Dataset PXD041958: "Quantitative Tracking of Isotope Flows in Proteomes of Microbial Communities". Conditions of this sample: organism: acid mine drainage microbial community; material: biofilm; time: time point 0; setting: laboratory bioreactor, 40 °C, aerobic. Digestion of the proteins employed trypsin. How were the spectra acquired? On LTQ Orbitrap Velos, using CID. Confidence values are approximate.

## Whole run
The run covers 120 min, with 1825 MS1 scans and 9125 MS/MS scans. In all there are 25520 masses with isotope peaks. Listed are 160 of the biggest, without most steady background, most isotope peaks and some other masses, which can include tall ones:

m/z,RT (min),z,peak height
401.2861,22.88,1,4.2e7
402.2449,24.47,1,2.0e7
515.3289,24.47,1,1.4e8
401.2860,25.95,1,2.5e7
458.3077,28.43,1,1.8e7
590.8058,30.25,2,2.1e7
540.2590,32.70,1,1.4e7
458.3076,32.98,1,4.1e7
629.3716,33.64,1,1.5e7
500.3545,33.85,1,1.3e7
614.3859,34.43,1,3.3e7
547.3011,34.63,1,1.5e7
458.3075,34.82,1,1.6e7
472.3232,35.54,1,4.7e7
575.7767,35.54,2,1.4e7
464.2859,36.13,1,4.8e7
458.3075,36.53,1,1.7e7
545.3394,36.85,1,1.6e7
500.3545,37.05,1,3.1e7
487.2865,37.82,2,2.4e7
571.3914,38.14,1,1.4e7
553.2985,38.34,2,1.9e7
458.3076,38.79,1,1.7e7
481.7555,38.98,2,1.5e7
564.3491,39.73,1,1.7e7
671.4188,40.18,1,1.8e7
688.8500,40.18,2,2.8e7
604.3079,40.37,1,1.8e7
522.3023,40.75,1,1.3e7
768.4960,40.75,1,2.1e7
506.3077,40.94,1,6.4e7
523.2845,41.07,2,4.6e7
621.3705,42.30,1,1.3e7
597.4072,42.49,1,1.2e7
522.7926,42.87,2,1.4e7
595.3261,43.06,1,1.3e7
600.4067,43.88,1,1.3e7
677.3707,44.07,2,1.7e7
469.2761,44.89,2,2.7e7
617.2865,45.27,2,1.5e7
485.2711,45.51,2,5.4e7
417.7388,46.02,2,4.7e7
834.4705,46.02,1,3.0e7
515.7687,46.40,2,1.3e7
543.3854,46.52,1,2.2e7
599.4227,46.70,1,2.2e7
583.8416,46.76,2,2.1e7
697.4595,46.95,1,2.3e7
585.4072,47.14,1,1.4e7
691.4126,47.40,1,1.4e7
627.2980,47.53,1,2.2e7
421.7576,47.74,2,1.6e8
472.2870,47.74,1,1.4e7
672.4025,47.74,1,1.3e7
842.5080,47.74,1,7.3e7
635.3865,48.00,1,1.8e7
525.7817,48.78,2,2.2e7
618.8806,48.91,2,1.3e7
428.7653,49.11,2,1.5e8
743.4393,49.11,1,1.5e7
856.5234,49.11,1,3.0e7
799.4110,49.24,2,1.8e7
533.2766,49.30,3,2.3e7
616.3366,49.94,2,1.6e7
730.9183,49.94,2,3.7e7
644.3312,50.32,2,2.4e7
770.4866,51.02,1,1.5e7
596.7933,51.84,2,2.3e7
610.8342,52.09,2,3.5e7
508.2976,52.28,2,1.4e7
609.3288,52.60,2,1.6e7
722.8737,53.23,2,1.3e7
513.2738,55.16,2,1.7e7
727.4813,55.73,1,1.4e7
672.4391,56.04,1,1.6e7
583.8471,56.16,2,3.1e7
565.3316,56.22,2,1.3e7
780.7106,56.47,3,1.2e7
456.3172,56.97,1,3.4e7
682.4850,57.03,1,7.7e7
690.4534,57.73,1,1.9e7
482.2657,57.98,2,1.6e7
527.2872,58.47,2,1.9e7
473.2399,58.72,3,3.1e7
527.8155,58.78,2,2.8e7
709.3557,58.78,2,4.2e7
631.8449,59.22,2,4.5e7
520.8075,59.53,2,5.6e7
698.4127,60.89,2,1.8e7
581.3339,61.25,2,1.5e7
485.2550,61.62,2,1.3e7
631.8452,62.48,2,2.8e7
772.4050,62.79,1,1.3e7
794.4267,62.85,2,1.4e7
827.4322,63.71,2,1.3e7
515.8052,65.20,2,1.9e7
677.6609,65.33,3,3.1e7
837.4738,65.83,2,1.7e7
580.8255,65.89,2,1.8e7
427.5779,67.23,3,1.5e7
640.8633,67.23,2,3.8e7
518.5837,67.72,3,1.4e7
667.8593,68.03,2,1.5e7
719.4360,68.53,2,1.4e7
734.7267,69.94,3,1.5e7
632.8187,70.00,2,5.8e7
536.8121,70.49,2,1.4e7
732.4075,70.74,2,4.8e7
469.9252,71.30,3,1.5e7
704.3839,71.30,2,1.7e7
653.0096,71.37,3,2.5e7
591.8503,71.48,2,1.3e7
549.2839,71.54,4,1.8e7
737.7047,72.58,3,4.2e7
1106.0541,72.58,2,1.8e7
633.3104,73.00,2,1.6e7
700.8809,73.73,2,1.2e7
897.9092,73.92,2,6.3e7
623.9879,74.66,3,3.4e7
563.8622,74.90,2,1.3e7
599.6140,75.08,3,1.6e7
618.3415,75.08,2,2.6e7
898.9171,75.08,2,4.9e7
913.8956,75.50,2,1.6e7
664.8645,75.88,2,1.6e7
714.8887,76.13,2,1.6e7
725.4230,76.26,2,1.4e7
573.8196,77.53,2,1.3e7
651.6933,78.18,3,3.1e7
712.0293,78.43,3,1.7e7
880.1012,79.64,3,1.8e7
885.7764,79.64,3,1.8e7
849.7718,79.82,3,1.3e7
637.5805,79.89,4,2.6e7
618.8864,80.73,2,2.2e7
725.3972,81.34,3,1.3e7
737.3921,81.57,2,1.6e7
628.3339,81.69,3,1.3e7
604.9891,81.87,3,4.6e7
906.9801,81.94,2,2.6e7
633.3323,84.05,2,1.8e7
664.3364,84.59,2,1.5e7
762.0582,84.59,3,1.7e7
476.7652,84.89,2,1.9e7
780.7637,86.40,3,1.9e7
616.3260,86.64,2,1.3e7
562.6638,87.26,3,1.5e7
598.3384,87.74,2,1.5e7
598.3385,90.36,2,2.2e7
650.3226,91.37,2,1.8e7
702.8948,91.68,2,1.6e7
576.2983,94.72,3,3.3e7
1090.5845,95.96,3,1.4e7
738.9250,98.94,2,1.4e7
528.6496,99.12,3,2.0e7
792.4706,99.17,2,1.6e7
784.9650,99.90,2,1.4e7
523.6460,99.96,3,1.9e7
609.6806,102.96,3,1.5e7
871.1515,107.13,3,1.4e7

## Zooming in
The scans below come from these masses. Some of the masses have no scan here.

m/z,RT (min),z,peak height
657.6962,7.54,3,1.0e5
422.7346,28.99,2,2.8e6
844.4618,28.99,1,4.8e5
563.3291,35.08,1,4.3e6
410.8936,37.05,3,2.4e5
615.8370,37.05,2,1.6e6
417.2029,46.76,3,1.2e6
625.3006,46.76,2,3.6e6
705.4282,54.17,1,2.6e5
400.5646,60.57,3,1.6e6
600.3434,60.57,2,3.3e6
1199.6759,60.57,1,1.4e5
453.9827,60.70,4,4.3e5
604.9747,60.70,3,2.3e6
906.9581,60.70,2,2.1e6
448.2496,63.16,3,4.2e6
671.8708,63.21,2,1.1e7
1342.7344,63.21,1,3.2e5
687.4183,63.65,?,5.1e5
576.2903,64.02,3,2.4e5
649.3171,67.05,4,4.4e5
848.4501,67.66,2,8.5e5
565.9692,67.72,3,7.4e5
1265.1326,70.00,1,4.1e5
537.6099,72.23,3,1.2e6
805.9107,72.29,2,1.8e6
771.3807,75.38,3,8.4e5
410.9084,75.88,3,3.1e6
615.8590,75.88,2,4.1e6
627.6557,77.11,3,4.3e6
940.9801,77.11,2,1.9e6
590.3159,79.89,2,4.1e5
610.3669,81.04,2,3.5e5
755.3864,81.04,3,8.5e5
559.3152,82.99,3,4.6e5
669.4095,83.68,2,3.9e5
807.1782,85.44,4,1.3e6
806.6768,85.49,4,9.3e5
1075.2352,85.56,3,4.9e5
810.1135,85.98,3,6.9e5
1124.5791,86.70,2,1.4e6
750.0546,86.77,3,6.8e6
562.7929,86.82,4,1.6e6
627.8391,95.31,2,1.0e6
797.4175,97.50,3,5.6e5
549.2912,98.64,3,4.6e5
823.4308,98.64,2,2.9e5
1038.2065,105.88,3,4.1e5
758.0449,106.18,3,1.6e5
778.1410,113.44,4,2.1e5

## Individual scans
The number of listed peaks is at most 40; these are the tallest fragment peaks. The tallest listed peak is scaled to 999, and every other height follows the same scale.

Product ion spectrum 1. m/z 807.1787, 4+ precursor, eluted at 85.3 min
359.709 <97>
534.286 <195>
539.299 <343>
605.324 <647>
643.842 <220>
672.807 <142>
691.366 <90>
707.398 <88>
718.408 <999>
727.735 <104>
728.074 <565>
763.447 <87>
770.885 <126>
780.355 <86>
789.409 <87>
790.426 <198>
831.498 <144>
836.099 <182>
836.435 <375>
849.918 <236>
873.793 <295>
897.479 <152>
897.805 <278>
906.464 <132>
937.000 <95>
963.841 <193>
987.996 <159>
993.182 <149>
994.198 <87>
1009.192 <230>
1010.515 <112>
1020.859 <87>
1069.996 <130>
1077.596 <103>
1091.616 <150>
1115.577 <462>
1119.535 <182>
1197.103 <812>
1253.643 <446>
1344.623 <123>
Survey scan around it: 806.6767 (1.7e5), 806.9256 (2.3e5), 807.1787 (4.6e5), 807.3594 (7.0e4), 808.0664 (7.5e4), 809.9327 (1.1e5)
Candidates:
* VVENGIAKPEIVYLSAMDGDKYIIAQASTK isolated at M+2 (90%)
Fragment annotation:
m/z 534.286: y5
m/z 605.324: y6 +A
m/z 718.408: y7 +I
m/z 359.709: y7++
m/z 831.498: y8 +I
m/z 770.885: y14++
m/z 849.918: y16++ +SA
m/z 906.464: y17++ +L
m/z 987.996: y18++ +Y
m/z 1009.192: y28+++
m/z 1115.577: b21++
m/z 1197.103: b22++ +Y
m/z 1253.643: b23++ +I
m/z 836.099: b23+++
m/z 873.793: b24+++ +I
m/z 897.479: b25+++ +A
m/z 963.841: b27+++ +QA
m/z 836.435: b23+++ iso1

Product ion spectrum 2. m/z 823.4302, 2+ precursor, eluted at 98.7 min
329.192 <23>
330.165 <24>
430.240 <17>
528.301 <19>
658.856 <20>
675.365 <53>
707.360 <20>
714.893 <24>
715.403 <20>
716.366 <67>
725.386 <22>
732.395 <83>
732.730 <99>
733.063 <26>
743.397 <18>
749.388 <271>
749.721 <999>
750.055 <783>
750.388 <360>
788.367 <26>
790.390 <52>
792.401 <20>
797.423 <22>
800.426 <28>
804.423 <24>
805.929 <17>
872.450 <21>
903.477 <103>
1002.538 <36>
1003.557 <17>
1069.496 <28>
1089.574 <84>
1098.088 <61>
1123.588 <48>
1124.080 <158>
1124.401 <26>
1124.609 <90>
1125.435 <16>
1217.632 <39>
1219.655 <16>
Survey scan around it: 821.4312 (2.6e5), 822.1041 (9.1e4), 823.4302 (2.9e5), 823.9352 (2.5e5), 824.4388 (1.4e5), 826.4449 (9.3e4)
Candidates:
* TIDVQSVIDFMHIK (99%)
Fragment annotation:
m/z 528.301: y4
m/z 675.365: y5 +F
m/z 790.390: y6 +D
m/z 903.477: y7 +I
m/z 1002.538: y8 +V
m/z 1089.574: y9 +S
m/z 1217.632: y10 +Q
m/z 658.856: y11++ +V
m/z 716.366: y12++ +D
m/z 330.165: b3 +TID
m/z 743.397: b7
m/z 750.388: b13++
m/z 707.360: y12-H2O++
m/z 725.386: b7-H2O
m/z 715.403: a7

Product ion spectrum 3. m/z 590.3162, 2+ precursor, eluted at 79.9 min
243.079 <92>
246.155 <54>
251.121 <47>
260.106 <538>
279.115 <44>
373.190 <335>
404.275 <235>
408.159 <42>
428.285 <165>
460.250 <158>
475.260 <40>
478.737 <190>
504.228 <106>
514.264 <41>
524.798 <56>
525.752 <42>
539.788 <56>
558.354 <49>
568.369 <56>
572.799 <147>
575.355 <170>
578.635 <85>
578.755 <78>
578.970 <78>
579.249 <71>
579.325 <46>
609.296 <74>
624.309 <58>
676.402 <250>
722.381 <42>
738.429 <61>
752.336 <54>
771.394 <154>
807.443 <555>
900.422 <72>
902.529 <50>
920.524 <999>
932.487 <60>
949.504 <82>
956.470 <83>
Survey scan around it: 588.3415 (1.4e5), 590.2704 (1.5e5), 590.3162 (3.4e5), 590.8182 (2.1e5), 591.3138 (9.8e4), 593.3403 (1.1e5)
Candidates:
* MQIMTFPLAK (99%)
Fragment annotation:
m/z 428.285: y4
m/z 575.355: y5 +F
m/z 676.402: y6 +T
m/z 807.443: y7 +M
m/z 920.524: y8 +I
m/z 524.798: y9++ +Q
m/z 260.106: b2 +MQ
m/z 373.190: b3 +I
m/z 504.228: b4 +M
m/z 752.336: b6 +TF
m/z 243.079: b2-NH3

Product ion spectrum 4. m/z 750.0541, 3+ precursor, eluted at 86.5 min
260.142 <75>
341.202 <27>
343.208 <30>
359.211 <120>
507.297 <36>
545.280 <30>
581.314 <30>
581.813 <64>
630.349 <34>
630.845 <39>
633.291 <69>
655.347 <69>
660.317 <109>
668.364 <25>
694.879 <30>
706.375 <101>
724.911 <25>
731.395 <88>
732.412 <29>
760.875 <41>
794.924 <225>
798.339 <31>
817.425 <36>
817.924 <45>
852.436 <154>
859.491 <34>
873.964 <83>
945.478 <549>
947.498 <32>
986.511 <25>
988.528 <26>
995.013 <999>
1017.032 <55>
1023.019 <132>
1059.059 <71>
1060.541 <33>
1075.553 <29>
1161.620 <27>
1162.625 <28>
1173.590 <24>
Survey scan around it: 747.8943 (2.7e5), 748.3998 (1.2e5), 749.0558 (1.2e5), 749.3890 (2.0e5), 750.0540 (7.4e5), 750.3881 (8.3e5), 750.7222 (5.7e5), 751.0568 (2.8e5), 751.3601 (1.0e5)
Candidates:
* MKVWDSLEALSEKGEVLEGK (99%)
Fragment annotation:
m/z 731.395: y7
m/z 859.491: y8 +K
m/z 988.528: y9 +E
m/z 1075.553: y10 +S
m/z 630.349: y12++ +AL
m/z 794.924: y15++ +SLE
m/z 852.436: y16++ +D
m/z 945.478: y17++ +W
m/z 995.013: y18++ +V
m/z 1059.059: y19++ +K
m/z 706.375: y19+++
m/z 260.142: b2 +MK
m/z 359.211: b3 +V
m/z 660.317: b5 +WD
m/z 1173.590: b10
m/z 1023.019: b18++
m/z 986.511: y18-NH3++
m/z 341.202: b3-H2O

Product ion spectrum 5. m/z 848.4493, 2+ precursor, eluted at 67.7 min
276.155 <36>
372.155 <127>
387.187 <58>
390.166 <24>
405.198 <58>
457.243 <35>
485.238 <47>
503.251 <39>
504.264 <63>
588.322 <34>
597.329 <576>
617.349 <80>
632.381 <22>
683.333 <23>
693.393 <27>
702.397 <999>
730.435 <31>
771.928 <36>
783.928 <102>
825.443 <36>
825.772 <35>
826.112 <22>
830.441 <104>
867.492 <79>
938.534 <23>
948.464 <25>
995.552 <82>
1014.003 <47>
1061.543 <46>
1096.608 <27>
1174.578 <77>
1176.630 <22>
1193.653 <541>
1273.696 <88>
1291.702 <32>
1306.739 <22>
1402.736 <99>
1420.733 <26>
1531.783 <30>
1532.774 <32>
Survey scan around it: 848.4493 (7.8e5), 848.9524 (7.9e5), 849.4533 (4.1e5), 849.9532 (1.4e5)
Candidates:
* EYPLPTGAHILVEEK (99%)
Fragment annotation:
m/z 276.155: y2 +EK
m/z 405.198: y3 +E
m/z 504.264: y4 +V
m/z 617.349: y5 +L
m/z 730.435: y6 +I
m/z 867.492: y7 +H
m/z 938.534: y8 +A
m/z 995.552: y9 +G
m/z 1096.608: y10 +T
m/z 1193.653: y11 +P
m/z 597.329: y11++
m/z 1306.739: y12 +L
m/z 702.397: y13++ +P
m/z 783.928: y14++ +Y
m/z 390.166: b3 +EYP
m/z 503.251: b4 +L
m/z 1291.702: b12
m/z 1420.733: b13 +E
m/z 387.187: y3-H2O
m/z 1176.630: y11-NH3
m/z 588.322: y11-H2O++
m/z 693.393: y13-H2O++
m/z 372.155: b3-H2O
m/z 485.238: b4-H2O
m/z 683.333: b6-H2O
m/z 948.464: b9-H2O
m/z 1061.543: b10-H2O
m/z 1273.696: b12-H2O
m/z 1402.736: b13-H2O
m/z 1531.783: b14-H2O
m/z 1532.774: b14-H2O iso1

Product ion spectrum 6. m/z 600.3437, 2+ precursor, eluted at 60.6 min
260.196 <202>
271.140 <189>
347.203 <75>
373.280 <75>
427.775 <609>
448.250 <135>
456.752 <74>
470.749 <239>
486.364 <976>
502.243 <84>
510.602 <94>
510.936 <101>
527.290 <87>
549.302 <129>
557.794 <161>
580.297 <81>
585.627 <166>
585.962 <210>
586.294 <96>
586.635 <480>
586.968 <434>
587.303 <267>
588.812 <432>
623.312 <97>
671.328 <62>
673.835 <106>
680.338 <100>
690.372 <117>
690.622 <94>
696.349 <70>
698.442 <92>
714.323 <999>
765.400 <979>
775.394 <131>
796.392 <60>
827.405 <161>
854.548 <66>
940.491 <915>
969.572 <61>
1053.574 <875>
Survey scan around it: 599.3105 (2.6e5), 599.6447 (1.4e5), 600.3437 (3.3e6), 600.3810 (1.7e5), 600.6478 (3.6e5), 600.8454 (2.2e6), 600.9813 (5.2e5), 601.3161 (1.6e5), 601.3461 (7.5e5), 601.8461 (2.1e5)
Candidates:
* MVDRPN[Deamidated]LLIK (99%)
Fragment annotation:
m/z 260.196: y2 +IK
m/z 373.280: y3 +L
m/z 486.364: y4 +L
m/z 698.442: y6 +PN[Deamidated]
m/z 854.548: y7 +R
m/z 427.775: y7++
m/z 969.572: y8 +D
m/z 502.243: b4
m/z 714.323: b6 +PN[Deamidated]
m/z 827.405: b7 +L
m/z 940.491: b8 +L
m/z 470.749: b8++
m/z 1053.574: b9 +I
m/z 527.290: b9++

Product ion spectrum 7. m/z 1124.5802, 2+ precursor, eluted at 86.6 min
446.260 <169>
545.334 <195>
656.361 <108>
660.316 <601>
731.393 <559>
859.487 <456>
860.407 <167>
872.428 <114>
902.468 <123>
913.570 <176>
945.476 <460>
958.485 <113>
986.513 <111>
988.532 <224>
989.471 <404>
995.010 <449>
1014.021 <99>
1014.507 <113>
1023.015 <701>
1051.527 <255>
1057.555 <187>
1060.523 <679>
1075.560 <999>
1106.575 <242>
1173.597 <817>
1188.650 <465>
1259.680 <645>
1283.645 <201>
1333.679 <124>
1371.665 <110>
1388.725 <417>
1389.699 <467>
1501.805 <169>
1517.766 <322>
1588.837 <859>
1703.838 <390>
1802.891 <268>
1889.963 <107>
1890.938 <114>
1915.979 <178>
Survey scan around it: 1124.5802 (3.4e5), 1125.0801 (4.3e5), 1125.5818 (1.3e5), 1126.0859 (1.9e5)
Same neutral mass as scan 4, in a different charge state and at about the same time. Shared peaks include scan 4's b10, b18++, y7, y8, y9, y10, y17++ and y18++.
Candidates:
* MKVWDSLEALSEKGEVLEGK (99%)
Fragment annotation:
m/z 446.260: y4
m/z 545.334: y5 +V
m/z 731.393: y7 +GE
m/z 859.487: y8 +K
m/z 988.532: y9 +E
m/z 1075.560: y10 +S
m/z 1188.650: y11 +L
m/z 1259.680: y12 +A
m/z 1388.725: y13 +E
m/z 1501.805: y14 +L
m/z 1588.837: y15 +S
m/z 1889.963: y17 +WD
m/z 945.476: y17++
m/z 995.010: y18++ +V
m/z 660.316: b5
m/z 989.471: b8 +SLE
m/z 1060.523: b9 +A
m/z 1173.597: b10 +L
m/z 1517.766: b13 +SEK
m/z 1703.838: b15 +GE
m/z 1802.891: b16 +V
m/z 1915.979: b17 +L
m/z 958.485: b17++
m/z 1023.015: b18++ +E
m/z 1051.527: b19++ +G
m/z 656.361: y6-H2O
m/z 1057.555: y10-H2O
m/z 1371.665: b12-H2O
m/z 1014.021: b18-H2O++
m/z 1014.507: b18-NH3++

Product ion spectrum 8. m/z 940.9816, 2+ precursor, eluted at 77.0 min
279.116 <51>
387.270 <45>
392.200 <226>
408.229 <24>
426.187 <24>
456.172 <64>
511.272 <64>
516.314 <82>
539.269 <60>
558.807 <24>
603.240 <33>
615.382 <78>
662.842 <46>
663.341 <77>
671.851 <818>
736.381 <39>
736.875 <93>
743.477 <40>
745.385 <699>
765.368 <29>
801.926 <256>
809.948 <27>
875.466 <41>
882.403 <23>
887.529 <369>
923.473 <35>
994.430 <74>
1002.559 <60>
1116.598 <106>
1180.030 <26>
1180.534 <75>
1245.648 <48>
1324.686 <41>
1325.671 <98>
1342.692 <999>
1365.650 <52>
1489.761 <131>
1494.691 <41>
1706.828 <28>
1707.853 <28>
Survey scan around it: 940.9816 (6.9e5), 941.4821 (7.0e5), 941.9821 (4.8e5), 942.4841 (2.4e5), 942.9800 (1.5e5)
Candidates:
* MFIFPENDGSKVEIVR (99%)
Fragment annotation:
m/z 387.270: y3 +IVR
m/z 516.314: y4 +E
m/z 615.382: y5 +V
m/z 743.477: y6 +K
m/z 887.529: y8 +GS
m/z 1002.559: y9 +D
m/z 1116.598: y10 +N
m/z 558.807: y10++
m/z 1245.648: y11 +E
m/z 1342.692: y12 +P
m/z 671.851: y12++
m/z 1489.761: y13 +F
m/z 745.385: y13++
m/z 801.926: y14++ +I
m/z 875.466: y15++ +F
m/z 279.116: b2 +MF
m/z 392.200: b3 +I
m/z 539.269: b4 +F
m/z 765.368: b6 +PE
m/z 994.430: b8 +ND
m/z 1365.650: b12
m/z 1494.691: b13 +E
m/z 1324.686: y12-H2O
m/z 1325.671: y12-NH3
m/z 662.842: y12-H2O++
m/z 663.341: y12-NH3++
m/z 736.381: y13-H2O++
m/z 736.875: y13-NH3++
m/z 511.272: a4
m/z 408.229: int FIF
m/z 456.172: int PEND

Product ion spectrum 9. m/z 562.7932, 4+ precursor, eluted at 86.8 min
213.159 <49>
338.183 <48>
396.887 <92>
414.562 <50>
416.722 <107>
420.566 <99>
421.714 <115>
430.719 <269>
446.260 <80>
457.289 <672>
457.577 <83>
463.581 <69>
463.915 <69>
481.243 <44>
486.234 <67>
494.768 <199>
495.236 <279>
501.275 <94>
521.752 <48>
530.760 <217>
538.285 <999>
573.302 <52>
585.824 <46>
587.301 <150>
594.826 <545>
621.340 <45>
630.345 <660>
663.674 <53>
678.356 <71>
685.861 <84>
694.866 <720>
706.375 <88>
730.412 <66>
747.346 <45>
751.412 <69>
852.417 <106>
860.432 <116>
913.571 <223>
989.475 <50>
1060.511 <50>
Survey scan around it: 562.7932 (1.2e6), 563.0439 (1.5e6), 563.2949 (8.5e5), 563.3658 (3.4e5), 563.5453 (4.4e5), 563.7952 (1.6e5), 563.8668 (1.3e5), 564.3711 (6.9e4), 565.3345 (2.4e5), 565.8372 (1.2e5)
Same neutral mass as scan 7, in a different charge state and at about the same time. Recurring here: that scan's b8, b9 and y4.
Candidates:
* MKVWDSLEALSEKGEVLEGK (99%)
Fragment annotation:
m/z 446.260: y4
m/z 494.768: y9++
m/z 538.285: y10++ +S
m/z 594.826: y11++ +L
m/z 396.887: y11+++
m/z 630.345: y12++ +A
m/z 420.566: y12+++
m/z 694.866: y13++ +E
m/z 463.581: y13+++
m/z 751.412: y14++ +L
m/z 501.275: y14+++
m/z 663.674: y18+++
m/z 706.375: y19+++ +K
m/z 747.346: b6
m/z 860.432: b7 +L
m/z 430.719: b7++
m/z 989.475: b8 +E
m/z 495.236: b8++
m/z 1060.511: b9 +A
m/z 530.760: b9++
m/z 587.301: b10++ +L
m/z 852.417: b15++
m/z 585.824: y11-H2O++
m/z 621.340: y12-H2O++
m/z 685.861: y13-H2O++
m/z 421.714: b7-H2O++
m/z 486.234: b8-H2O++
m/z 521.752: b9-H2O++
m/z 213.159: int VL
m/z 463.915: y13+++ iso1

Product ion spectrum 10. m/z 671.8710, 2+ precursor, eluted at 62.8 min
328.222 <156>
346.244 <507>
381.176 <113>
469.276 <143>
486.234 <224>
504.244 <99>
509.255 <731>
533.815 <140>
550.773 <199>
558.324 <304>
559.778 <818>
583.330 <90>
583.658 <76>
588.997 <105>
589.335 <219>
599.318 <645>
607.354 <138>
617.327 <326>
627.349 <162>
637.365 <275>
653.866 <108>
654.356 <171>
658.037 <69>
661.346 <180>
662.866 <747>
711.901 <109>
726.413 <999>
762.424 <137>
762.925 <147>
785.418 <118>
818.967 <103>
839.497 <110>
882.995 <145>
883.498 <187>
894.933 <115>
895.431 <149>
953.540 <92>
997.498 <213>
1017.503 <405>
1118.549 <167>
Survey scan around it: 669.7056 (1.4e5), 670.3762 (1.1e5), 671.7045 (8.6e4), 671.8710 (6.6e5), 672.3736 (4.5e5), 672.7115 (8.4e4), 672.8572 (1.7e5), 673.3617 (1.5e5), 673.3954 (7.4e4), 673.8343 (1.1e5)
Candidates:
* EFLNLPAPDKKA (99%)
Fragment annotation:
m/z 346.244: y3 +KKA
m/z 558.324: y5 +PD
m/z 726.413: y7 +PA
m/z 839.497: y8 +L
m/z 953.540: y9 +N
m/z 533.815: y10++ +L
m/z 607.354: y11++ +F
m/z 504.244: b4
m/z 617.327: b5 +L
m/z 785.418: b7 +PA
m/z 997.498: b9 +PD
m/z 627.349: b11++ +KK
m/z 486.234: b4-H2O
m/z 599.318: b5-H2O
m/z 589.335: a5
m/z 662.866: prec-H2O++
m/z 381.176: int PAPD
m/z 469.276: int PDKK
m/z 637.365: int PAPDKK

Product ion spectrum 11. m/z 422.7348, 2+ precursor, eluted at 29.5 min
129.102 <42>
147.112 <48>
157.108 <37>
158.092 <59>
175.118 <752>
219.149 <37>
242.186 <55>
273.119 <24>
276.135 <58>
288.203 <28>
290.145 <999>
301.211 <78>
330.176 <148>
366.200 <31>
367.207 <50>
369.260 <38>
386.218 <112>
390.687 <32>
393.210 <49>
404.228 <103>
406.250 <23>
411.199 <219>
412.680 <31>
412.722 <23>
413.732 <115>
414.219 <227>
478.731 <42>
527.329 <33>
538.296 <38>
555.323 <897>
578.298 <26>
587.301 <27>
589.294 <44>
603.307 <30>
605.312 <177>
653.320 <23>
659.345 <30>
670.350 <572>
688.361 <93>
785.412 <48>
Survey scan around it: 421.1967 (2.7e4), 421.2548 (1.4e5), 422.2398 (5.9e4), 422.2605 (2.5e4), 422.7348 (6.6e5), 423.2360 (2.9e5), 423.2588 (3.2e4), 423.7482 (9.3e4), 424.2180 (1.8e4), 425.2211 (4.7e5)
Candidates:
* RVLGEDR (95%)
Fragment annotation:
m/z 175.118: y1 +R
m/z 290.145: y2 +D
m/z 589.294: y5 +LGE
m/z 688.361: y6 +V
m/z 369.260: b3 +RVL
m/z 555.323: b5 +GE
m/z 670.350: b6 +D
m/z 157.108: y1-H2O
m/z 158.092: y1-NH3
m/z 273.119: y2-NH3
m/z 538.296: b5-NH3
m/z 653.320: b6-NH3
m/z 527.329: a5
m/z 413.732: prec-H2O++
m/z 414.219: prec-NH3++

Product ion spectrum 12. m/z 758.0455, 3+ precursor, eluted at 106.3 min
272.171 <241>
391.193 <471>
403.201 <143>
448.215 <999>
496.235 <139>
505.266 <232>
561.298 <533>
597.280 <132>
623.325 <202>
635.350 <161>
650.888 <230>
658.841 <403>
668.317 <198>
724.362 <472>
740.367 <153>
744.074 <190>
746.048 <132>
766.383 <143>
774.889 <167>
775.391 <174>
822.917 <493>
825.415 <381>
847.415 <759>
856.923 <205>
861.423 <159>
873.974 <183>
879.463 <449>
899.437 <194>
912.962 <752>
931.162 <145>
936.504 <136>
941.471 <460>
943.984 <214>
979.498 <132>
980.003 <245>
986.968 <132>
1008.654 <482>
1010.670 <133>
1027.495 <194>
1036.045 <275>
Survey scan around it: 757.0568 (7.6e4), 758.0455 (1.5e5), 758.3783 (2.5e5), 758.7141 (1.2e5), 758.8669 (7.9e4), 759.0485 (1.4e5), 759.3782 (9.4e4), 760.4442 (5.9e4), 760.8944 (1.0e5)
Candidates:
* AFSGLLNDGASIVAMTYLGSER (90%)
Fragment annotation:
m/z 391.193: y3 +SER
m/z 448.215: y4 +G
m/z 561.298: y5 +L
m/z 724.362: y6 +Y
m/z 825.415: y7 +T
m/z 1027.495: y9 +AM
m/z 403.201: int VAMT

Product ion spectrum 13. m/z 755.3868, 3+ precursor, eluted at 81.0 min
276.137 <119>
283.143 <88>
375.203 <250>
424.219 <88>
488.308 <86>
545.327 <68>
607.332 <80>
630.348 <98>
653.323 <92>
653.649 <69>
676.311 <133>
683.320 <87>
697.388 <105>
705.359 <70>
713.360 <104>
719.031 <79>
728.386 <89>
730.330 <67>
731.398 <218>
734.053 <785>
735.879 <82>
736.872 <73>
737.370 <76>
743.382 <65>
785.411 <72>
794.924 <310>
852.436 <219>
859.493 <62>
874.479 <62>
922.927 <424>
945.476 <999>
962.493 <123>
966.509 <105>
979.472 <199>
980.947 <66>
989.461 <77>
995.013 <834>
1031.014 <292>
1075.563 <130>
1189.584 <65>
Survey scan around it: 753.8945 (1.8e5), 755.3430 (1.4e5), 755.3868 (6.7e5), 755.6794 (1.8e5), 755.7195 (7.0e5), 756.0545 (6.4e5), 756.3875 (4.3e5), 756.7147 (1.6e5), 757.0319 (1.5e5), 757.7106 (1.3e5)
Relative to scan 7, the neutral mass is about 15.99 Da heavier. The peaks in common include scan 7's y5, y7, y8, y10, y17++ and y18++. Moved by the same mass, divided by the ion's charge: that scan's b5 to 676.311, b10 to 1189.584, b18++ to 1031.014.
Candidates:
* M[Oxidation]KVWDSLEALSEKGEVLEGK (99%)
Fragment annotation:
m/z 545.327: y5
m/z 731.398: y7 +GE
m/z 859.493: y8 +K
m/z 1075.563: y10 +SE
m/z 630.348: y12++ +AL
m/z 794.924: y15++ +SLE
m/z 852.436: y16++ +D
m/z 945.476: y17++ +W
m/z 995.013: y18++ +V
m/z 276.137: b2 +M[Oxidation]K
m/z 375.203: b3 +V
m/z 676.311: b5 +WD
m/z 1189.584: b10
m/z 1031.014: b18++
m/z 734.053: prec-CH4SO+++

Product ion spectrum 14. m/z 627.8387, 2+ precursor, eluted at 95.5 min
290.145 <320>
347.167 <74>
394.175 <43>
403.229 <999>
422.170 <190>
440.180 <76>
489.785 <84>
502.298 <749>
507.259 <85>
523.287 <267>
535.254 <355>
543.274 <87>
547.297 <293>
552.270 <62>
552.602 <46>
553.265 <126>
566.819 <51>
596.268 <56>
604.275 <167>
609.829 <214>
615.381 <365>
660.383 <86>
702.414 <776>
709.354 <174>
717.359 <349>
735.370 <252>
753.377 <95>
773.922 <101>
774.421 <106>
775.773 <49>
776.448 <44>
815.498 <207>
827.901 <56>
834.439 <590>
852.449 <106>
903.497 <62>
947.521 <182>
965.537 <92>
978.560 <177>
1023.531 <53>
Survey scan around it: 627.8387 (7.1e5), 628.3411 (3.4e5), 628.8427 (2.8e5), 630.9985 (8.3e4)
Candidates:
* EFYLSLVLDR (99%)
Fragment annotation:
m/z 290.145: y2 +DR
m/z 403.229: y3 +L
m/z 502.298: y4 +V
m/z 615.381: y5 +L
m/z 702.414: y6 +S
m/z 815.498: y7 +L
m/z 978.560: y8 +Y
m/z 489.785: y8++
m/z 440.180: b3 +EFY
m/z 553.265: b4 +L
m/z 753.377: b6 +SL
m/z 852.449: b7 +V
m/z 965.537: b8 +L
m/z 422.170: b3-H2O
m/z 535.254: b4-H2O
m/z 735.370: b6-H2O
m/z 834.439: b7-H2O
m/z 947.521: b8-H2O

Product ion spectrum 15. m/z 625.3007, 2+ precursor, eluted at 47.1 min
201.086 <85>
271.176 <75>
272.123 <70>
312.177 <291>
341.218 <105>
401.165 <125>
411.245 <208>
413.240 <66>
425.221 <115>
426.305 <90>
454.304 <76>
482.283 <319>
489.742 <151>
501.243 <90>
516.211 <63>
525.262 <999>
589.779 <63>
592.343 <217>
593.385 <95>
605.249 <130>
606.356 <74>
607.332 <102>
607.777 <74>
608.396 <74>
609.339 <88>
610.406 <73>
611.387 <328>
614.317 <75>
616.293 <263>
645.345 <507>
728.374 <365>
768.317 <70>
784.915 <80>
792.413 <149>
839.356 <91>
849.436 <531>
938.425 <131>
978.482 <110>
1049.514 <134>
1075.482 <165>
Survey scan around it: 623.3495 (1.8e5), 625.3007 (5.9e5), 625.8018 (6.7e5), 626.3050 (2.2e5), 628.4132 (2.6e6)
Candidates:
* AEAEGFYAVHR (99%)
Fragment annotation:
m/z 312.177: y2 +HR
m/z 411.245: y3 +V
m/z 482.283: y4 +A
m/z 645.345: y5 +Y
m/z 792.413: y6 +F
m/z 849.436: y7 +G
m/z 425.221: y7++
m/z 978.482: y8 +E
m/z 489.742: y8++
m/z 1049.514: y9 +A
m/z 525.262: y9++
m/z 589.779: y10++ +E
m/z 201.086: b2 +AE
m/z 272.123: b3 +A
m/z 401.165: b4 +E
m/z 605.249: b6 +GF
m/z 768.317: b7 +Y
m/z 839.356: b8 +A
m/z 938.425: b9 +V
m/z 1075.482: b10 +H
m/z 616.293: prec-H2O++

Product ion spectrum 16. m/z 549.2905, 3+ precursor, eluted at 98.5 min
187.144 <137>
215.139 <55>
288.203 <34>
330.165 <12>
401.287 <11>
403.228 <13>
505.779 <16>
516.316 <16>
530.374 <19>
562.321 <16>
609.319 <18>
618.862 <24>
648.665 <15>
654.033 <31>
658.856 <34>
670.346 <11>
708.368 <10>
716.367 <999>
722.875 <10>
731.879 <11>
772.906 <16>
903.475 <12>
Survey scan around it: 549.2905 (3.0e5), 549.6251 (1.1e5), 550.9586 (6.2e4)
The same neutral mass as scan 2, in a different charge state and at about the same time. The peaks in common include scan 2's b3, y7, y11++ and y12++.
Candidates:
* TIDVQSVIDFMHIK (90%)
Fragment annotation:
m/z 903.475: y7
m/z 609.319: y10++ +QSV
m/z 658.856: y11++ +V
m/z 716.367: y12++ +D
m/z 772.906: y13++ +I
m/z 215.139: b2 +TI
m/z 330.165: b3 +D
m/z 187.144: a2

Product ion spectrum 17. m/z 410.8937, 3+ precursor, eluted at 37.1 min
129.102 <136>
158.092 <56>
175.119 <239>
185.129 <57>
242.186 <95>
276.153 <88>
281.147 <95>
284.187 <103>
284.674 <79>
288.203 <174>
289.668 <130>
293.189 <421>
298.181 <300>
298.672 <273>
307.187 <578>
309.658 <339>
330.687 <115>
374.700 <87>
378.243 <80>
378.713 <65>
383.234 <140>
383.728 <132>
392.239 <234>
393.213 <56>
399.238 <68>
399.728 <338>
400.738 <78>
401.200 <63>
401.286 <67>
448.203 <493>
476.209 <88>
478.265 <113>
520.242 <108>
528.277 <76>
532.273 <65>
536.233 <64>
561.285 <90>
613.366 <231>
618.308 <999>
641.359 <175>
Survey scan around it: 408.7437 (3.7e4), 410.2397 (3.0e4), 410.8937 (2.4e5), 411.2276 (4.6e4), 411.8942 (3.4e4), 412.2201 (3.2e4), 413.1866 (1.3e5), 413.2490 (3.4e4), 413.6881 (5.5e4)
Candidates:
* LKGQSVGLGDEK (90%)
Fragment annotation:
m/z 276.153: y2 +EK
m/z 448.203: y4 +GD
m/z 561.285: y5 +L
m/z 281.147: y5++
m/z 618.308: y6 +G
m/z 309.658: y6++
m/z 242.186: b2 +LK
m/z 613.366: b6
m/z 307.187: b6++
m/z 392.239: b8++ +GL
m/z 478.265: b10++ +GD
m/z 129.102: y1-H2O
m/z 298.181: b6-H2O++
m/z 298.672: b6-NH3++
m/z 383.234: b8-H2O++
m/z 383.728: b8-NH3++

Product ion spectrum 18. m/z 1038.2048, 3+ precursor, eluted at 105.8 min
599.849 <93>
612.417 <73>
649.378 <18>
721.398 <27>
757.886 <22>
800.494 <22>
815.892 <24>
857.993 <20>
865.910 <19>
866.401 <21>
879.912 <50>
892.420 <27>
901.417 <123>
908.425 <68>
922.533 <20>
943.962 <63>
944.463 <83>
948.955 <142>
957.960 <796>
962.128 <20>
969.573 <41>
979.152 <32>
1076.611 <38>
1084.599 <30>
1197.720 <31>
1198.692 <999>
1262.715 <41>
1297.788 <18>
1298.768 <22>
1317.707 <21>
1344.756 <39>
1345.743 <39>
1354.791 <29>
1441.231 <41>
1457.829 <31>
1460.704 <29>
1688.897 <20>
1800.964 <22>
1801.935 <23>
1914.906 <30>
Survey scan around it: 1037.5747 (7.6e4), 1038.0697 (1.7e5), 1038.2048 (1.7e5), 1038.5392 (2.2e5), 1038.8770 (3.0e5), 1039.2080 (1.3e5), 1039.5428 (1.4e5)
Candidates:
* VSDSGEGRWTALAAIDEGVPAPVISAALFGR (60%)
* another sequence or form (40%)
Fragment annotation:
m/z 721.398: y7
m/z 1198.692: y12
m/z 599.849: y12++
m/z 649.378: y13++ +V
m/z 1354.791: y14 +G
m/z 757.886: b15++
m/z 879.912: b17++ +DE
m/z 908.425: b18++ +G
m/z 1914.906: b19 +V
m/z 957.960: b19++
m/z 1441.231: b29++
m/z 1084.599: y11-NH3
m/z 948.955: b19-H2O++

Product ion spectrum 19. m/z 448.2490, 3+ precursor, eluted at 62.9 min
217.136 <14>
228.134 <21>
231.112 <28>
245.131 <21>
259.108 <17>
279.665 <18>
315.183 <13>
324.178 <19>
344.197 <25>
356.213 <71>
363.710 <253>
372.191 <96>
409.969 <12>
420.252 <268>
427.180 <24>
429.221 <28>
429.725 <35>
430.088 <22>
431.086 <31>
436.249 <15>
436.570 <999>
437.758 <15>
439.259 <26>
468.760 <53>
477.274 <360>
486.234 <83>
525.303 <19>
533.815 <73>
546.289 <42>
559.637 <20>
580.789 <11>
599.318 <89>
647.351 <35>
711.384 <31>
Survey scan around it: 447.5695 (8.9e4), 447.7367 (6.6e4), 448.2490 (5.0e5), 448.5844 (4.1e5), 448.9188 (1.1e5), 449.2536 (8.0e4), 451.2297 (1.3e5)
Candidates:
* EFLNLPAPDKKA (99%)
Fragment annotation:
m/z 279.665: y5++
m/z 315.183: y6++ +A
m/z 363.710: y7++ +P
m/z 420.252: y8++ +L
m/z 477.274: y9++ +N
m/z 533.815: y10++ +L
m/z 356.213: y10+++
m/z 468.760: y9-NH3++
m/z 525.303: y10-NH3++
m/z 259.108: b2-H2O
m/z 372.191: b3-H2O
m/z 486.234: b4-H2O
m/z 599.318: b5-H2O
m/z 228.134: int LN

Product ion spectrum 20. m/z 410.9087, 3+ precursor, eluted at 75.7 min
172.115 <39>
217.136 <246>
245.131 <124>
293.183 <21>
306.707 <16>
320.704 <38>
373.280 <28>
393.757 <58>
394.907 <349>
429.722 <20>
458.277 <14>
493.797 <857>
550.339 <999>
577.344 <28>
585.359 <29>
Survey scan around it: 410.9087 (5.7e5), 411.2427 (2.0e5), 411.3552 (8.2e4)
Candidates:
* MLAEGIKDLLK (99%)
Fragment annotation:
m/z 373.280: y3 +LLK
m/z 393.757: y7++
m/z 458.277: y8++ +E
m/z 493.797: y9++ +A
m/z 550.339: y10++ +L
m/z 245.131: b2 +ML
m/z 429.722: b8++
m/z 217.136: a2

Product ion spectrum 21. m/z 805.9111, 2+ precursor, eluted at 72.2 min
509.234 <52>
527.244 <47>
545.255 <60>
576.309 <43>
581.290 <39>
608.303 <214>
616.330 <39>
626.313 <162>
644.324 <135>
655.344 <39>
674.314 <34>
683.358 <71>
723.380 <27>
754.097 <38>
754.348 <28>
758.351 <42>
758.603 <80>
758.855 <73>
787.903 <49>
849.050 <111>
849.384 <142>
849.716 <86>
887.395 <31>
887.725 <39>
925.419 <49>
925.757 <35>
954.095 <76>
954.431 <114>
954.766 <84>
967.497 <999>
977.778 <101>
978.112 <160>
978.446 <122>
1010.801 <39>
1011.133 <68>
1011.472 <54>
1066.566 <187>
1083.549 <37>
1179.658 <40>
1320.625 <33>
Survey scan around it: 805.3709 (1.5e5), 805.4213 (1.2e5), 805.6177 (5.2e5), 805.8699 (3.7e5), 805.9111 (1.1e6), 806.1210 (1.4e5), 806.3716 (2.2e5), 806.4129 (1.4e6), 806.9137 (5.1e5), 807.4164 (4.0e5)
Candidates:
* GGESTLVPFFGSEKR (90%)
Fragment annotation:
m/z 576.309: y5
m/z 723.380: y6 +F
m/z 967.497: y8 +PF
m/z 1066.566: y9 +V
m/z 1179.658: y10 +L
m/z 545.255: b6
m/z 644.324: b7 +V
m/z 527.244: b6-H2O
m/z 626.313: b7-H2O
m/z 616.330: a7

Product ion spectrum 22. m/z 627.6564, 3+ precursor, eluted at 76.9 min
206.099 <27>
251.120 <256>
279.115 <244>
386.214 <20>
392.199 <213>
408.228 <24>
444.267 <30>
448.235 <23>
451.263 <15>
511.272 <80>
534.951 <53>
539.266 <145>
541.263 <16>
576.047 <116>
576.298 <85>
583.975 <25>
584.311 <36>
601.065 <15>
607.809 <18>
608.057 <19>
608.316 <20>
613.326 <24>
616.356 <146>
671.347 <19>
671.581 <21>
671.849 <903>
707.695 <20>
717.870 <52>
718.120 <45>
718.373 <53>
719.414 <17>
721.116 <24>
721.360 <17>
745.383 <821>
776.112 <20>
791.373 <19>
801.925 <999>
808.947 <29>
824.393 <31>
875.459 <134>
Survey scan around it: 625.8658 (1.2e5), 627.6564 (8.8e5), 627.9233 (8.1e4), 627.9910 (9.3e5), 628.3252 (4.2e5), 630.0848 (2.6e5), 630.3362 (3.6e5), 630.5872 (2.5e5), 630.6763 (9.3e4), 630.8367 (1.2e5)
The same neutral mass as scan 8, at another charge and at about the same time. The peaks in common include that scan's b2, b3, b4, y12++, y13++, y14++ and y15++.
Candidates:
* MFIFPENDGSKVEIVR (90%)
Fragment annotation:
m/z 444.267: y8++
m/z 671.849: y12++
m/z 745.383: y13++ +F
m/z 801.925: y14++ +I
m/z 534.951: y14+++
m/z 875.459: y15++ +F
m/z 583.975: y15+++
m/z 279.115: b2 +MF
m/z 392.199: b3 +I
m/z 539.266: b4 +F
m/z 251.120: a2
m/z 511.272: a4
m/z 408.228: int FIF
m/z 584.311: y15+++ iso1

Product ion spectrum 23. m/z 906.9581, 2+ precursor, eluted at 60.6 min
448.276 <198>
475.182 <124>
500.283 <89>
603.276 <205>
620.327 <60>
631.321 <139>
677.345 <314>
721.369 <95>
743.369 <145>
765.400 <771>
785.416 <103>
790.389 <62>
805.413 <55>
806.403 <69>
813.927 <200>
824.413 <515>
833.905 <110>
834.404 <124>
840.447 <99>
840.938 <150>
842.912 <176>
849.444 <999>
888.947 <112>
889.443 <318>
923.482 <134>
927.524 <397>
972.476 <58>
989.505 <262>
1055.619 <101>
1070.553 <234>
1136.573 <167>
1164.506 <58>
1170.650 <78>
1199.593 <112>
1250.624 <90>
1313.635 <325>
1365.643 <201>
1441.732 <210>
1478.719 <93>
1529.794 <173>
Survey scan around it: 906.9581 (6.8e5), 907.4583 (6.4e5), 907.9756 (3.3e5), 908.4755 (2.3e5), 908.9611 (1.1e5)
Candidates:
* DAGKKNEFVFGGDITSK (99%)
Fragment annotation:
m/z 448.276: y4
m/z 620.327: y6 +GD
m/z 677.345: y7 +G
m/z 824.413: y8 +F
m/z 923.482: y9 +V
m/z 1070.553: y10 +F
m/z 1199.593: y11 +E
m/z 1313.635: y12 +N
m/z 1441.732: y13 +K
m/z 721.369: y13++
m/z 785.416: y14++ +K
m/z 813.927: y15++ +G
m/z 849.444: y16++ +A
m/z 500.283: b5
m/z 743.369: b7 +NE
m/z 989.505: b9 +FV
m/z 1136.573: b10 +F
m/z 1250.624: b12 +GG
m/z 1365.643: b13 +D
m/z 1478.719: b14 +I
m/z 790.389: b15++ +T
m/z 833.905: b16++ +S
m/z 806.403: y8-H2O
m/z 805.413: y15-NH3++
m/z 840.447: y16-H2O++
m/z 840.938: y16-NH3++
m/z 972.476: b9-NH3
m/z 834.404: b16++ iso1

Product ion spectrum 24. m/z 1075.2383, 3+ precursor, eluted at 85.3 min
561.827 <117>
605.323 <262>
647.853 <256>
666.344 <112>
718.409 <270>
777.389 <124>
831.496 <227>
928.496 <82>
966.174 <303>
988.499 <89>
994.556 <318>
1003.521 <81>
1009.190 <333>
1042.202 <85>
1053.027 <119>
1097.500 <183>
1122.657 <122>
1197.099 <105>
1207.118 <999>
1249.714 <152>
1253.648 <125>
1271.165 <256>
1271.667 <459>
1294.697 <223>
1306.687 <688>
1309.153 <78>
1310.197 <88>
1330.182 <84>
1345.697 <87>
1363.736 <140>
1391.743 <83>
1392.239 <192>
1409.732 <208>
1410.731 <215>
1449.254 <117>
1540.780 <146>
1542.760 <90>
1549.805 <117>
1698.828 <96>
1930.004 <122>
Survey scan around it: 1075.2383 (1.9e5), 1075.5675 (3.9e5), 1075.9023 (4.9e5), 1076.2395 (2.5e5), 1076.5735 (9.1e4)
Candidates:
* VVENGIAKPEIVYLSAMDGDKYIIAQASTK (99%)
Fragment annotation:
m/z 605.323: y6
m/z 718.409: y7 +I
m/z 831.496: y8 +I
m/z 994.556: y9 +Y
m/z 1122.657: y10 +K
m/z 561.827: y10++
m/z 1294.697: y12 +GD
m/z 647.853: y12++
m/z 1409.732: y13 +D
m/z 1540.780: y14 +M
m/z 1698.828: y16 +SA
m/z 1207.118: y22++
m/z 1271.165: y23++ +K
m/z 1306.687: y24++ +A
m/z 1391.743: y26++ +GI
m/z 966.174: y27+++ +N
m/z 1009.190: y28+++ +E
m/z 1249.714: b12
m/z 1930.004: b18
m/z 1197.099: b22++
m/z 1253.648: b23++ +I
m/z 1310.197: b24++ +I
m/z 1345.697: b25++ +A
m/z 666.344: b7-NH3
m/z 1271.667: y23++ iso1
m/z 1392.239: y26++ iso1
m/z 1410.731: y13 iso1

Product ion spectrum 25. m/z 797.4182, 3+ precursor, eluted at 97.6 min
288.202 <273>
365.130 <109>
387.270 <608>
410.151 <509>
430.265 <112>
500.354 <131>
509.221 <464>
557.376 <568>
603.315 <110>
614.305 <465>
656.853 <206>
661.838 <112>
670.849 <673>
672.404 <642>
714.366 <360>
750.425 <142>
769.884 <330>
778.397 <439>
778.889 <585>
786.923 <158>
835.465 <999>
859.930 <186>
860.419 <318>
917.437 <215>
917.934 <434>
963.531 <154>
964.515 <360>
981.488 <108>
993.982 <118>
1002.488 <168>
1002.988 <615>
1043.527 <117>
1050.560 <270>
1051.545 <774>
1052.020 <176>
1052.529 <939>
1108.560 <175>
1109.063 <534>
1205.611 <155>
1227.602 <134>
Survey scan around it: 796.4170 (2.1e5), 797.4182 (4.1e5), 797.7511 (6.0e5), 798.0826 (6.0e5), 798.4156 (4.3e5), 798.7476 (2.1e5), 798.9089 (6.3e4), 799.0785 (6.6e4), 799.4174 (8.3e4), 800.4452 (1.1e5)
Candidates: no confident match

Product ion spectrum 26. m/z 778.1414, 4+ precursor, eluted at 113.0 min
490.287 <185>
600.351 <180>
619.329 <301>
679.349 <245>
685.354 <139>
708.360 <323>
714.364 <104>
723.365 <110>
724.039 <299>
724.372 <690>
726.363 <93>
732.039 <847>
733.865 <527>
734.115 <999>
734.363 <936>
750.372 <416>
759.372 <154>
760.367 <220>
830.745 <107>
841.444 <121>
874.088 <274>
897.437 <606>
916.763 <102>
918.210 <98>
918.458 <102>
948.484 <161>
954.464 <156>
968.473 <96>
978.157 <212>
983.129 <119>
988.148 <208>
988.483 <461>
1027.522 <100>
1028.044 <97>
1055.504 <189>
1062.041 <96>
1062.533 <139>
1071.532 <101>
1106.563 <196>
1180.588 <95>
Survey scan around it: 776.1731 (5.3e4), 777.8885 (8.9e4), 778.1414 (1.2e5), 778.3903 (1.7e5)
Candidates:
* IYAESQ[Deamidated]KSPAHLELIVDSASAFMEEITK isolated at M+1 (90%)
Fragment annotation:
m/z 490.287: y4
m/z 619.329: y5 +E
m/z 750.372: y6 +M
m/z 897.437: y7 +F
m/z 968.473: y8 +A
m/z 1055.504: y9 +S
m/z 734.363: y20+++
m/z 841.444: b15++
m/z 948.484: b17++ +VD
m/z 1027.522: b19++ +SA
m/z 685.354: b19+++
m/z 714.364: b20+++ +S
m/z 1106.563: b21++ +A
m/z 830.745: b23+++ +FM
m/z 916.763: b25+++ +EE
m/z 954.464: b26+++ +I
m/z 988.148: b27+++ +T
m/z 1062.041: b20-H2O++
m/z 1062.533: b20-NH3++
m/z 988.483: b27+++ iso1

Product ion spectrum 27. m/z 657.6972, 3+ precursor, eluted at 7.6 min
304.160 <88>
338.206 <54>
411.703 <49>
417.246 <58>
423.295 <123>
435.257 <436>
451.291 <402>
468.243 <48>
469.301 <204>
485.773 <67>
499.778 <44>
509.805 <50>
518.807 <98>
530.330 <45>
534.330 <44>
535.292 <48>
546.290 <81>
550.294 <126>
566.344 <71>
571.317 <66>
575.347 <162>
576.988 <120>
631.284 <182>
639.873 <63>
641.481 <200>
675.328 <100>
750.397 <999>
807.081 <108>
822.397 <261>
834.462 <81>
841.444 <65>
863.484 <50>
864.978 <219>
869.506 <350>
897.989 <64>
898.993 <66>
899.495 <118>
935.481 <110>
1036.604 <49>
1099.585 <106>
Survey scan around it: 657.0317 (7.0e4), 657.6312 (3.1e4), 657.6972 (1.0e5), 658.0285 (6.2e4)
Candidates:
* EIPVLSLANVLFEEIER (90%)
Fragment annotation:
m/z 304.160: y2 +ER
m/z 417.246: y3 +I
m/z 546.290: y4 +E
m/z 675.328: y5 +E
m/z 822.397: y6 +F
m/z 411.703: y6++
m/z 935.481: y7 +L
m/z 468.243: y7++
m/z 864.978: y15++
m/z 576.988: y15+++
m/z 1036.604: b10
m/z 534.330: b5-H2O

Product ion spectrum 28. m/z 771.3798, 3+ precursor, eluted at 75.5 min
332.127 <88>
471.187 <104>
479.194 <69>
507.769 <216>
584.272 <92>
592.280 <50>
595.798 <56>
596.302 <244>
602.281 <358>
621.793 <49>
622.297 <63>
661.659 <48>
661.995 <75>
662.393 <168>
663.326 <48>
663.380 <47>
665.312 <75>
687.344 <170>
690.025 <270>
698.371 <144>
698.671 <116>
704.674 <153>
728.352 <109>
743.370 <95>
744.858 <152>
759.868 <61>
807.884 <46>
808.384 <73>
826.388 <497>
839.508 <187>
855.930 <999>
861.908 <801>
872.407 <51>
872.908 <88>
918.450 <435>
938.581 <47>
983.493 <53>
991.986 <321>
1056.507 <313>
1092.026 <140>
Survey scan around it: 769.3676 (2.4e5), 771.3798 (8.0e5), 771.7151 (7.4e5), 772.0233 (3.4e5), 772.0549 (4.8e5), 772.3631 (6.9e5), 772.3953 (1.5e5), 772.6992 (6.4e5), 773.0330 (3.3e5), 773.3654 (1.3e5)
Candidates:
* EDPFLPGAPGSRPFDGEGLPTR (35%)
* another sequence or form (65%)
Fragment annotation:
m/z 743.370: y14++
m/z 855.930: y17++ +PGA
m/z 690.025: y20+++ +PFL
m/z 1092.026: y21++ +D
m/z 602.281: b5
m/z 471.187: b4-H2O
m/z 584.272: b5-H2O

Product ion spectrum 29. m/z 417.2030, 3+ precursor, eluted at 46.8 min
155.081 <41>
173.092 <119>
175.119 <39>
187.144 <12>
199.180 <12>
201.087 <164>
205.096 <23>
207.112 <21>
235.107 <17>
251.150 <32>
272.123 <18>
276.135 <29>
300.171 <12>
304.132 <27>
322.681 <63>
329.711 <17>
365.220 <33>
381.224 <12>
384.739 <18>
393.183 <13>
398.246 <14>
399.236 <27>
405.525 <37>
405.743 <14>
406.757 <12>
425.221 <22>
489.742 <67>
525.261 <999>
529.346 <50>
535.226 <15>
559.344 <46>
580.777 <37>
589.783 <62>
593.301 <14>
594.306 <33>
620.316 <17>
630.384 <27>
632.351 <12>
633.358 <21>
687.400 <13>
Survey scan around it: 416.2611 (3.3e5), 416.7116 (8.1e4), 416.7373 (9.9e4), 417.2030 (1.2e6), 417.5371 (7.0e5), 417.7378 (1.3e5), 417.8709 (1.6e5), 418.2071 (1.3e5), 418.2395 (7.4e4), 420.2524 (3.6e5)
The same neutral mass as scan 15, at another charge and at about the same time. Recurring here: that scan's b2, b3, y7++, y8++, y9++ and y10++.
Candidates:
* AEAEGFYAVHR (99%)
Fragment annotation:
m/z 175.119: y1 +R
m/z 425.221: y7++
m/z 489.742: y8++ +E
m/z 525.261: y9++ +A
m/z 589.783: y10++ +E
m/z 201.087: b2 +AE
m/z 272.123: b3 +A
m/z 580.777: y10-H2O++
m/z 173.092: a2
m/z 205.096: int GF
m/z 207.112: int YA-CO
m/z 235.107: int YA

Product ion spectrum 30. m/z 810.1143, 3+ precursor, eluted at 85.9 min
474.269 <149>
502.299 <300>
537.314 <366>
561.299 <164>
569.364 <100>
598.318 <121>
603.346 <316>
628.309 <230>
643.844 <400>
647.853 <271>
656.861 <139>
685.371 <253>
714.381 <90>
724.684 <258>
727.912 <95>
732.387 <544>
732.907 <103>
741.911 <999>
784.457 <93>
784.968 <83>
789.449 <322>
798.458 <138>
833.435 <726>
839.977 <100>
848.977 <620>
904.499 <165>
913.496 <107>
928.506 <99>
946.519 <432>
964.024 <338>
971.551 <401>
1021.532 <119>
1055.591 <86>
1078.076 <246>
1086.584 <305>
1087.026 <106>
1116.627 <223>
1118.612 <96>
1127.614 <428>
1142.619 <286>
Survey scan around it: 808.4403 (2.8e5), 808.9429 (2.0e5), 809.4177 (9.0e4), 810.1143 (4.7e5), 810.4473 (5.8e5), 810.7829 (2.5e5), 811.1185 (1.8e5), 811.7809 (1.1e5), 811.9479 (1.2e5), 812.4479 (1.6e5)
Candidates:
* VGSLLVNQ[Deamidated]GDKTVGIITETDIVR (60%)
* VGSLLVN[Deamidated]QGDKTVGIITETDIVR (35%)
Localization is not certain.
Fragment annotation (best match):
m/z 502.299: y4
m/z 603.346: y5 +T
m/z 732.387: y6 +E
m/z 833.435: y7 +T
m/z 946.519: y8 +I
m/z 1116.627: y10 +GI
m/z 569.364: b6
m/z 656.861: b13++
m/z 685.371: b14++ +G
m/z 741.911: b15++ +I
m/z 798.458: b16++ +I
m/z 848.977: b17++ +T
m/z 913.496: b18++ +E
m/z 964.024: b19++ +T
m/z 1021.532: b20++ +D
m/z 1078.076: b21++ +I
m/z 1127.614: b22++ +V
m/z 714.381: y6-H2O
m/z 928.506: y8-H2O
m/z 598.318: b12-H2O++
m/z 647.853: b13-H2O++
m/z 732.907: b15-H2O++
m/z 789.449: b16-H2O++
m/z 839.977: b17-H2O++
m/z 904.499: b18-H2O++
m/z 1118.612: b22-H2O++

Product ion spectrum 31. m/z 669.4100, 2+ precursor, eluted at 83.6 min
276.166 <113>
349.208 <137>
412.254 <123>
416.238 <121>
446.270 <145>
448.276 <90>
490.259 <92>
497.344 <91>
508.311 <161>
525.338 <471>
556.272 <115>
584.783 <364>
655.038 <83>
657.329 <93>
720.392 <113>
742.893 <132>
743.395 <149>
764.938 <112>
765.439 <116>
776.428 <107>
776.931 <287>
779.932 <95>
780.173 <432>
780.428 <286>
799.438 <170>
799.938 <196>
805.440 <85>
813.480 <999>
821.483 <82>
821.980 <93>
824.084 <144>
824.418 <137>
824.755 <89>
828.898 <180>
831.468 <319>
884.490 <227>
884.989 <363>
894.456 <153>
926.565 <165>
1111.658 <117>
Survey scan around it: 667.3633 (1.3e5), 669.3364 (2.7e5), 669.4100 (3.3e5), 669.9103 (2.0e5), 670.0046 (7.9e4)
Candidates:
* LLGQIPLIVDTR (90%)
Fragment annotation:
m/z 276.166: y2 +TR
m/z 490.259: y4 +VD
m/z 813.480: y7 +PLI
m/z 926.565: y8 +I
m/z 412.254: b4
m/z 525.338: b5 +I
m/z 508.311: b5-NH3
m/z 497.344: a5

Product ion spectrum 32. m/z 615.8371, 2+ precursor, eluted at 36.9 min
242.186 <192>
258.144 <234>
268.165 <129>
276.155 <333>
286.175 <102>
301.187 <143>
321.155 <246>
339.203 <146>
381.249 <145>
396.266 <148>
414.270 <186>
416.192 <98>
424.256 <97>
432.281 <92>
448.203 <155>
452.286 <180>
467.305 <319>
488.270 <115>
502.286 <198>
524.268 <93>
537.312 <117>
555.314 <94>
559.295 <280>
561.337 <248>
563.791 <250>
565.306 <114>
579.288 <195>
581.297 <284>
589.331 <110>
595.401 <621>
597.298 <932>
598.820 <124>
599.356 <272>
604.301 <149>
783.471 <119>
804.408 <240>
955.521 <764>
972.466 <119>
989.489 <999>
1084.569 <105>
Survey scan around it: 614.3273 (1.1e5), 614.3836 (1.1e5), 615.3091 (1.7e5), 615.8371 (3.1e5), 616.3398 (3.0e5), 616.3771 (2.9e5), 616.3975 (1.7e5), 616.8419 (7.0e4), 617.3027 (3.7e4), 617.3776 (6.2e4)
Same neutral mass as scan 17, in a different charge state and at about the same time. Recurring here: that scan's b2, y2 and y4.
Candidates:
* LKGQSVGLGDEK (99%)
Fragment annotation:
m/z 276.155: y2 +EK
m/z 448.203: y4 +GD
m/z 804.408: y8
m/z 989.489: y10 +GQ
m/z 559.295: y11++ +K
m/z 242.186: b2 +LK
m/z 783.471: b8
m/z 955.521: b10 +GD
m/z 1084.569: b11 +E
m/z 258.144: y2-H2O
m/z 972.466: y10-NH3

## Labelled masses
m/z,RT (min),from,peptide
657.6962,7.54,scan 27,EIPVLSLANVLFEEIER
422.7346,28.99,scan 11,RVLGEDR
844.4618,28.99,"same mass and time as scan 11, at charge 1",RVLGEDR
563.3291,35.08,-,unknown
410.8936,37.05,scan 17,LKGQSVGLGDEK
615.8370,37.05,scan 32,LKGQSVGLGDEK
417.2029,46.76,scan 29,AEAEGFYAVHR
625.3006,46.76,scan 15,AEAEGFYAVHR
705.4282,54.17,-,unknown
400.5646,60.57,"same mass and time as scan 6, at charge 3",MVDRPN[Deamidated]LLIK
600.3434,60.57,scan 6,MVDRPN[Deamidated]LLIK
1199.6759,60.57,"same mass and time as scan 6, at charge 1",MVDRPN[Deamidated]LLIK
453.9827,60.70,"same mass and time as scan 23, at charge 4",DAGKKNEFVFGGDITSK
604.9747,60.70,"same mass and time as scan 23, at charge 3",DAGKKNEFVFGGDITSK
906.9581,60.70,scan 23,DAGKKNEFVFGGDITSK
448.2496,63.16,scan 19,EFLNLPAPDKKA
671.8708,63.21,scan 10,EFLNLPAPDKKA
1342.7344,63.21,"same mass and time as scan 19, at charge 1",EFLNLPAPDKKA
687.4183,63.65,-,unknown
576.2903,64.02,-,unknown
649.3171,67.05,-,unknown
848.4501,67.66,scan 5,EYPLPTGAHILVEEK
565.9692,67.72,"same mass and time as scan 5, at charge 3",EYPLPTGAHILVEEK
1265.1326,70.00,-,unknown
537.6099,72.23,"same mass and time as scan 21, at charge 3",GGESTLVPFFGSEKR
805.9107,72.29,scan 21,GGESTLVPFFGSEKR
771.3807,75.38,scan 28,EDPFLPGAPGSRPFDGEGLPTR (only a guess)
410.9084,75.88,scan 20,MLAEGIKDLLK
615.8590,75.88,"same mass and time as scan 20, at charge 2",MLAEGIKDLLK
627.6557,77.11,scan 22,MFIFPENDGSKVEIVR
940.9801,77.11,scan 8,MFIFPENDGSKVEIVR
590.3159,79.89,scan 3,MQIMTFPLAK
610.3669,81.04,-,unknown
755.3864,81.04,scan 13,M[Oxidation]KVWDSLEALSEKGEVLEGK
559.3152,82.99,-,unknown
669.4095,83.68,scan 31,LLGQIPLIVDTR
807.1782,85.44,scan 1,VVENGIAKPEIVYLSAMDGDKYIIAQASTK isolated at M+2
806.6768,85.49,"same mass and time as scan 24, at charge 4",VVENGIAKPEIVYLSAMDGDKYIIAQASTK
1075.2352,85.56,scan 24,VVENGIAKPEIVYLSAMDGDKYIIAQASTK
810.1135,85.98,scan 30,VGSLLVNQ[Deamidated]GDKTVGIITETDIVR (site uncertain)
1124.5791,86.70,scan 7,MKVWDSLEALSEKGEVLEGK
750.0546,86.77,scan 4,MKVWDSLEALSEKGEVLEGK
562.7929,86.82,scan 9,MKVWDSLEALSEKGEVLEGK
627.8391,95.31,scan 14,EFYLSLVLDR
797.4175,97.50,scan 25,unknown
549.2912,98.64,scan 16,TIDVQSVIDFMHIK
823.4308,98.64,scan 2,TIDVQSVIDFMHIK
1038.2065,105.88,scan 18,VSDSGEGRWTALAAIDEGVPAPVISAALFGR (uncertain)
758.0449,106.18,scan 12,AFSGLLNDGASIVAMTYLGSER
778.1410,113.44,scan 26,IYAESQ[Deamidated]KSPAHLELIVDSASAFMEEITK isolated at M+1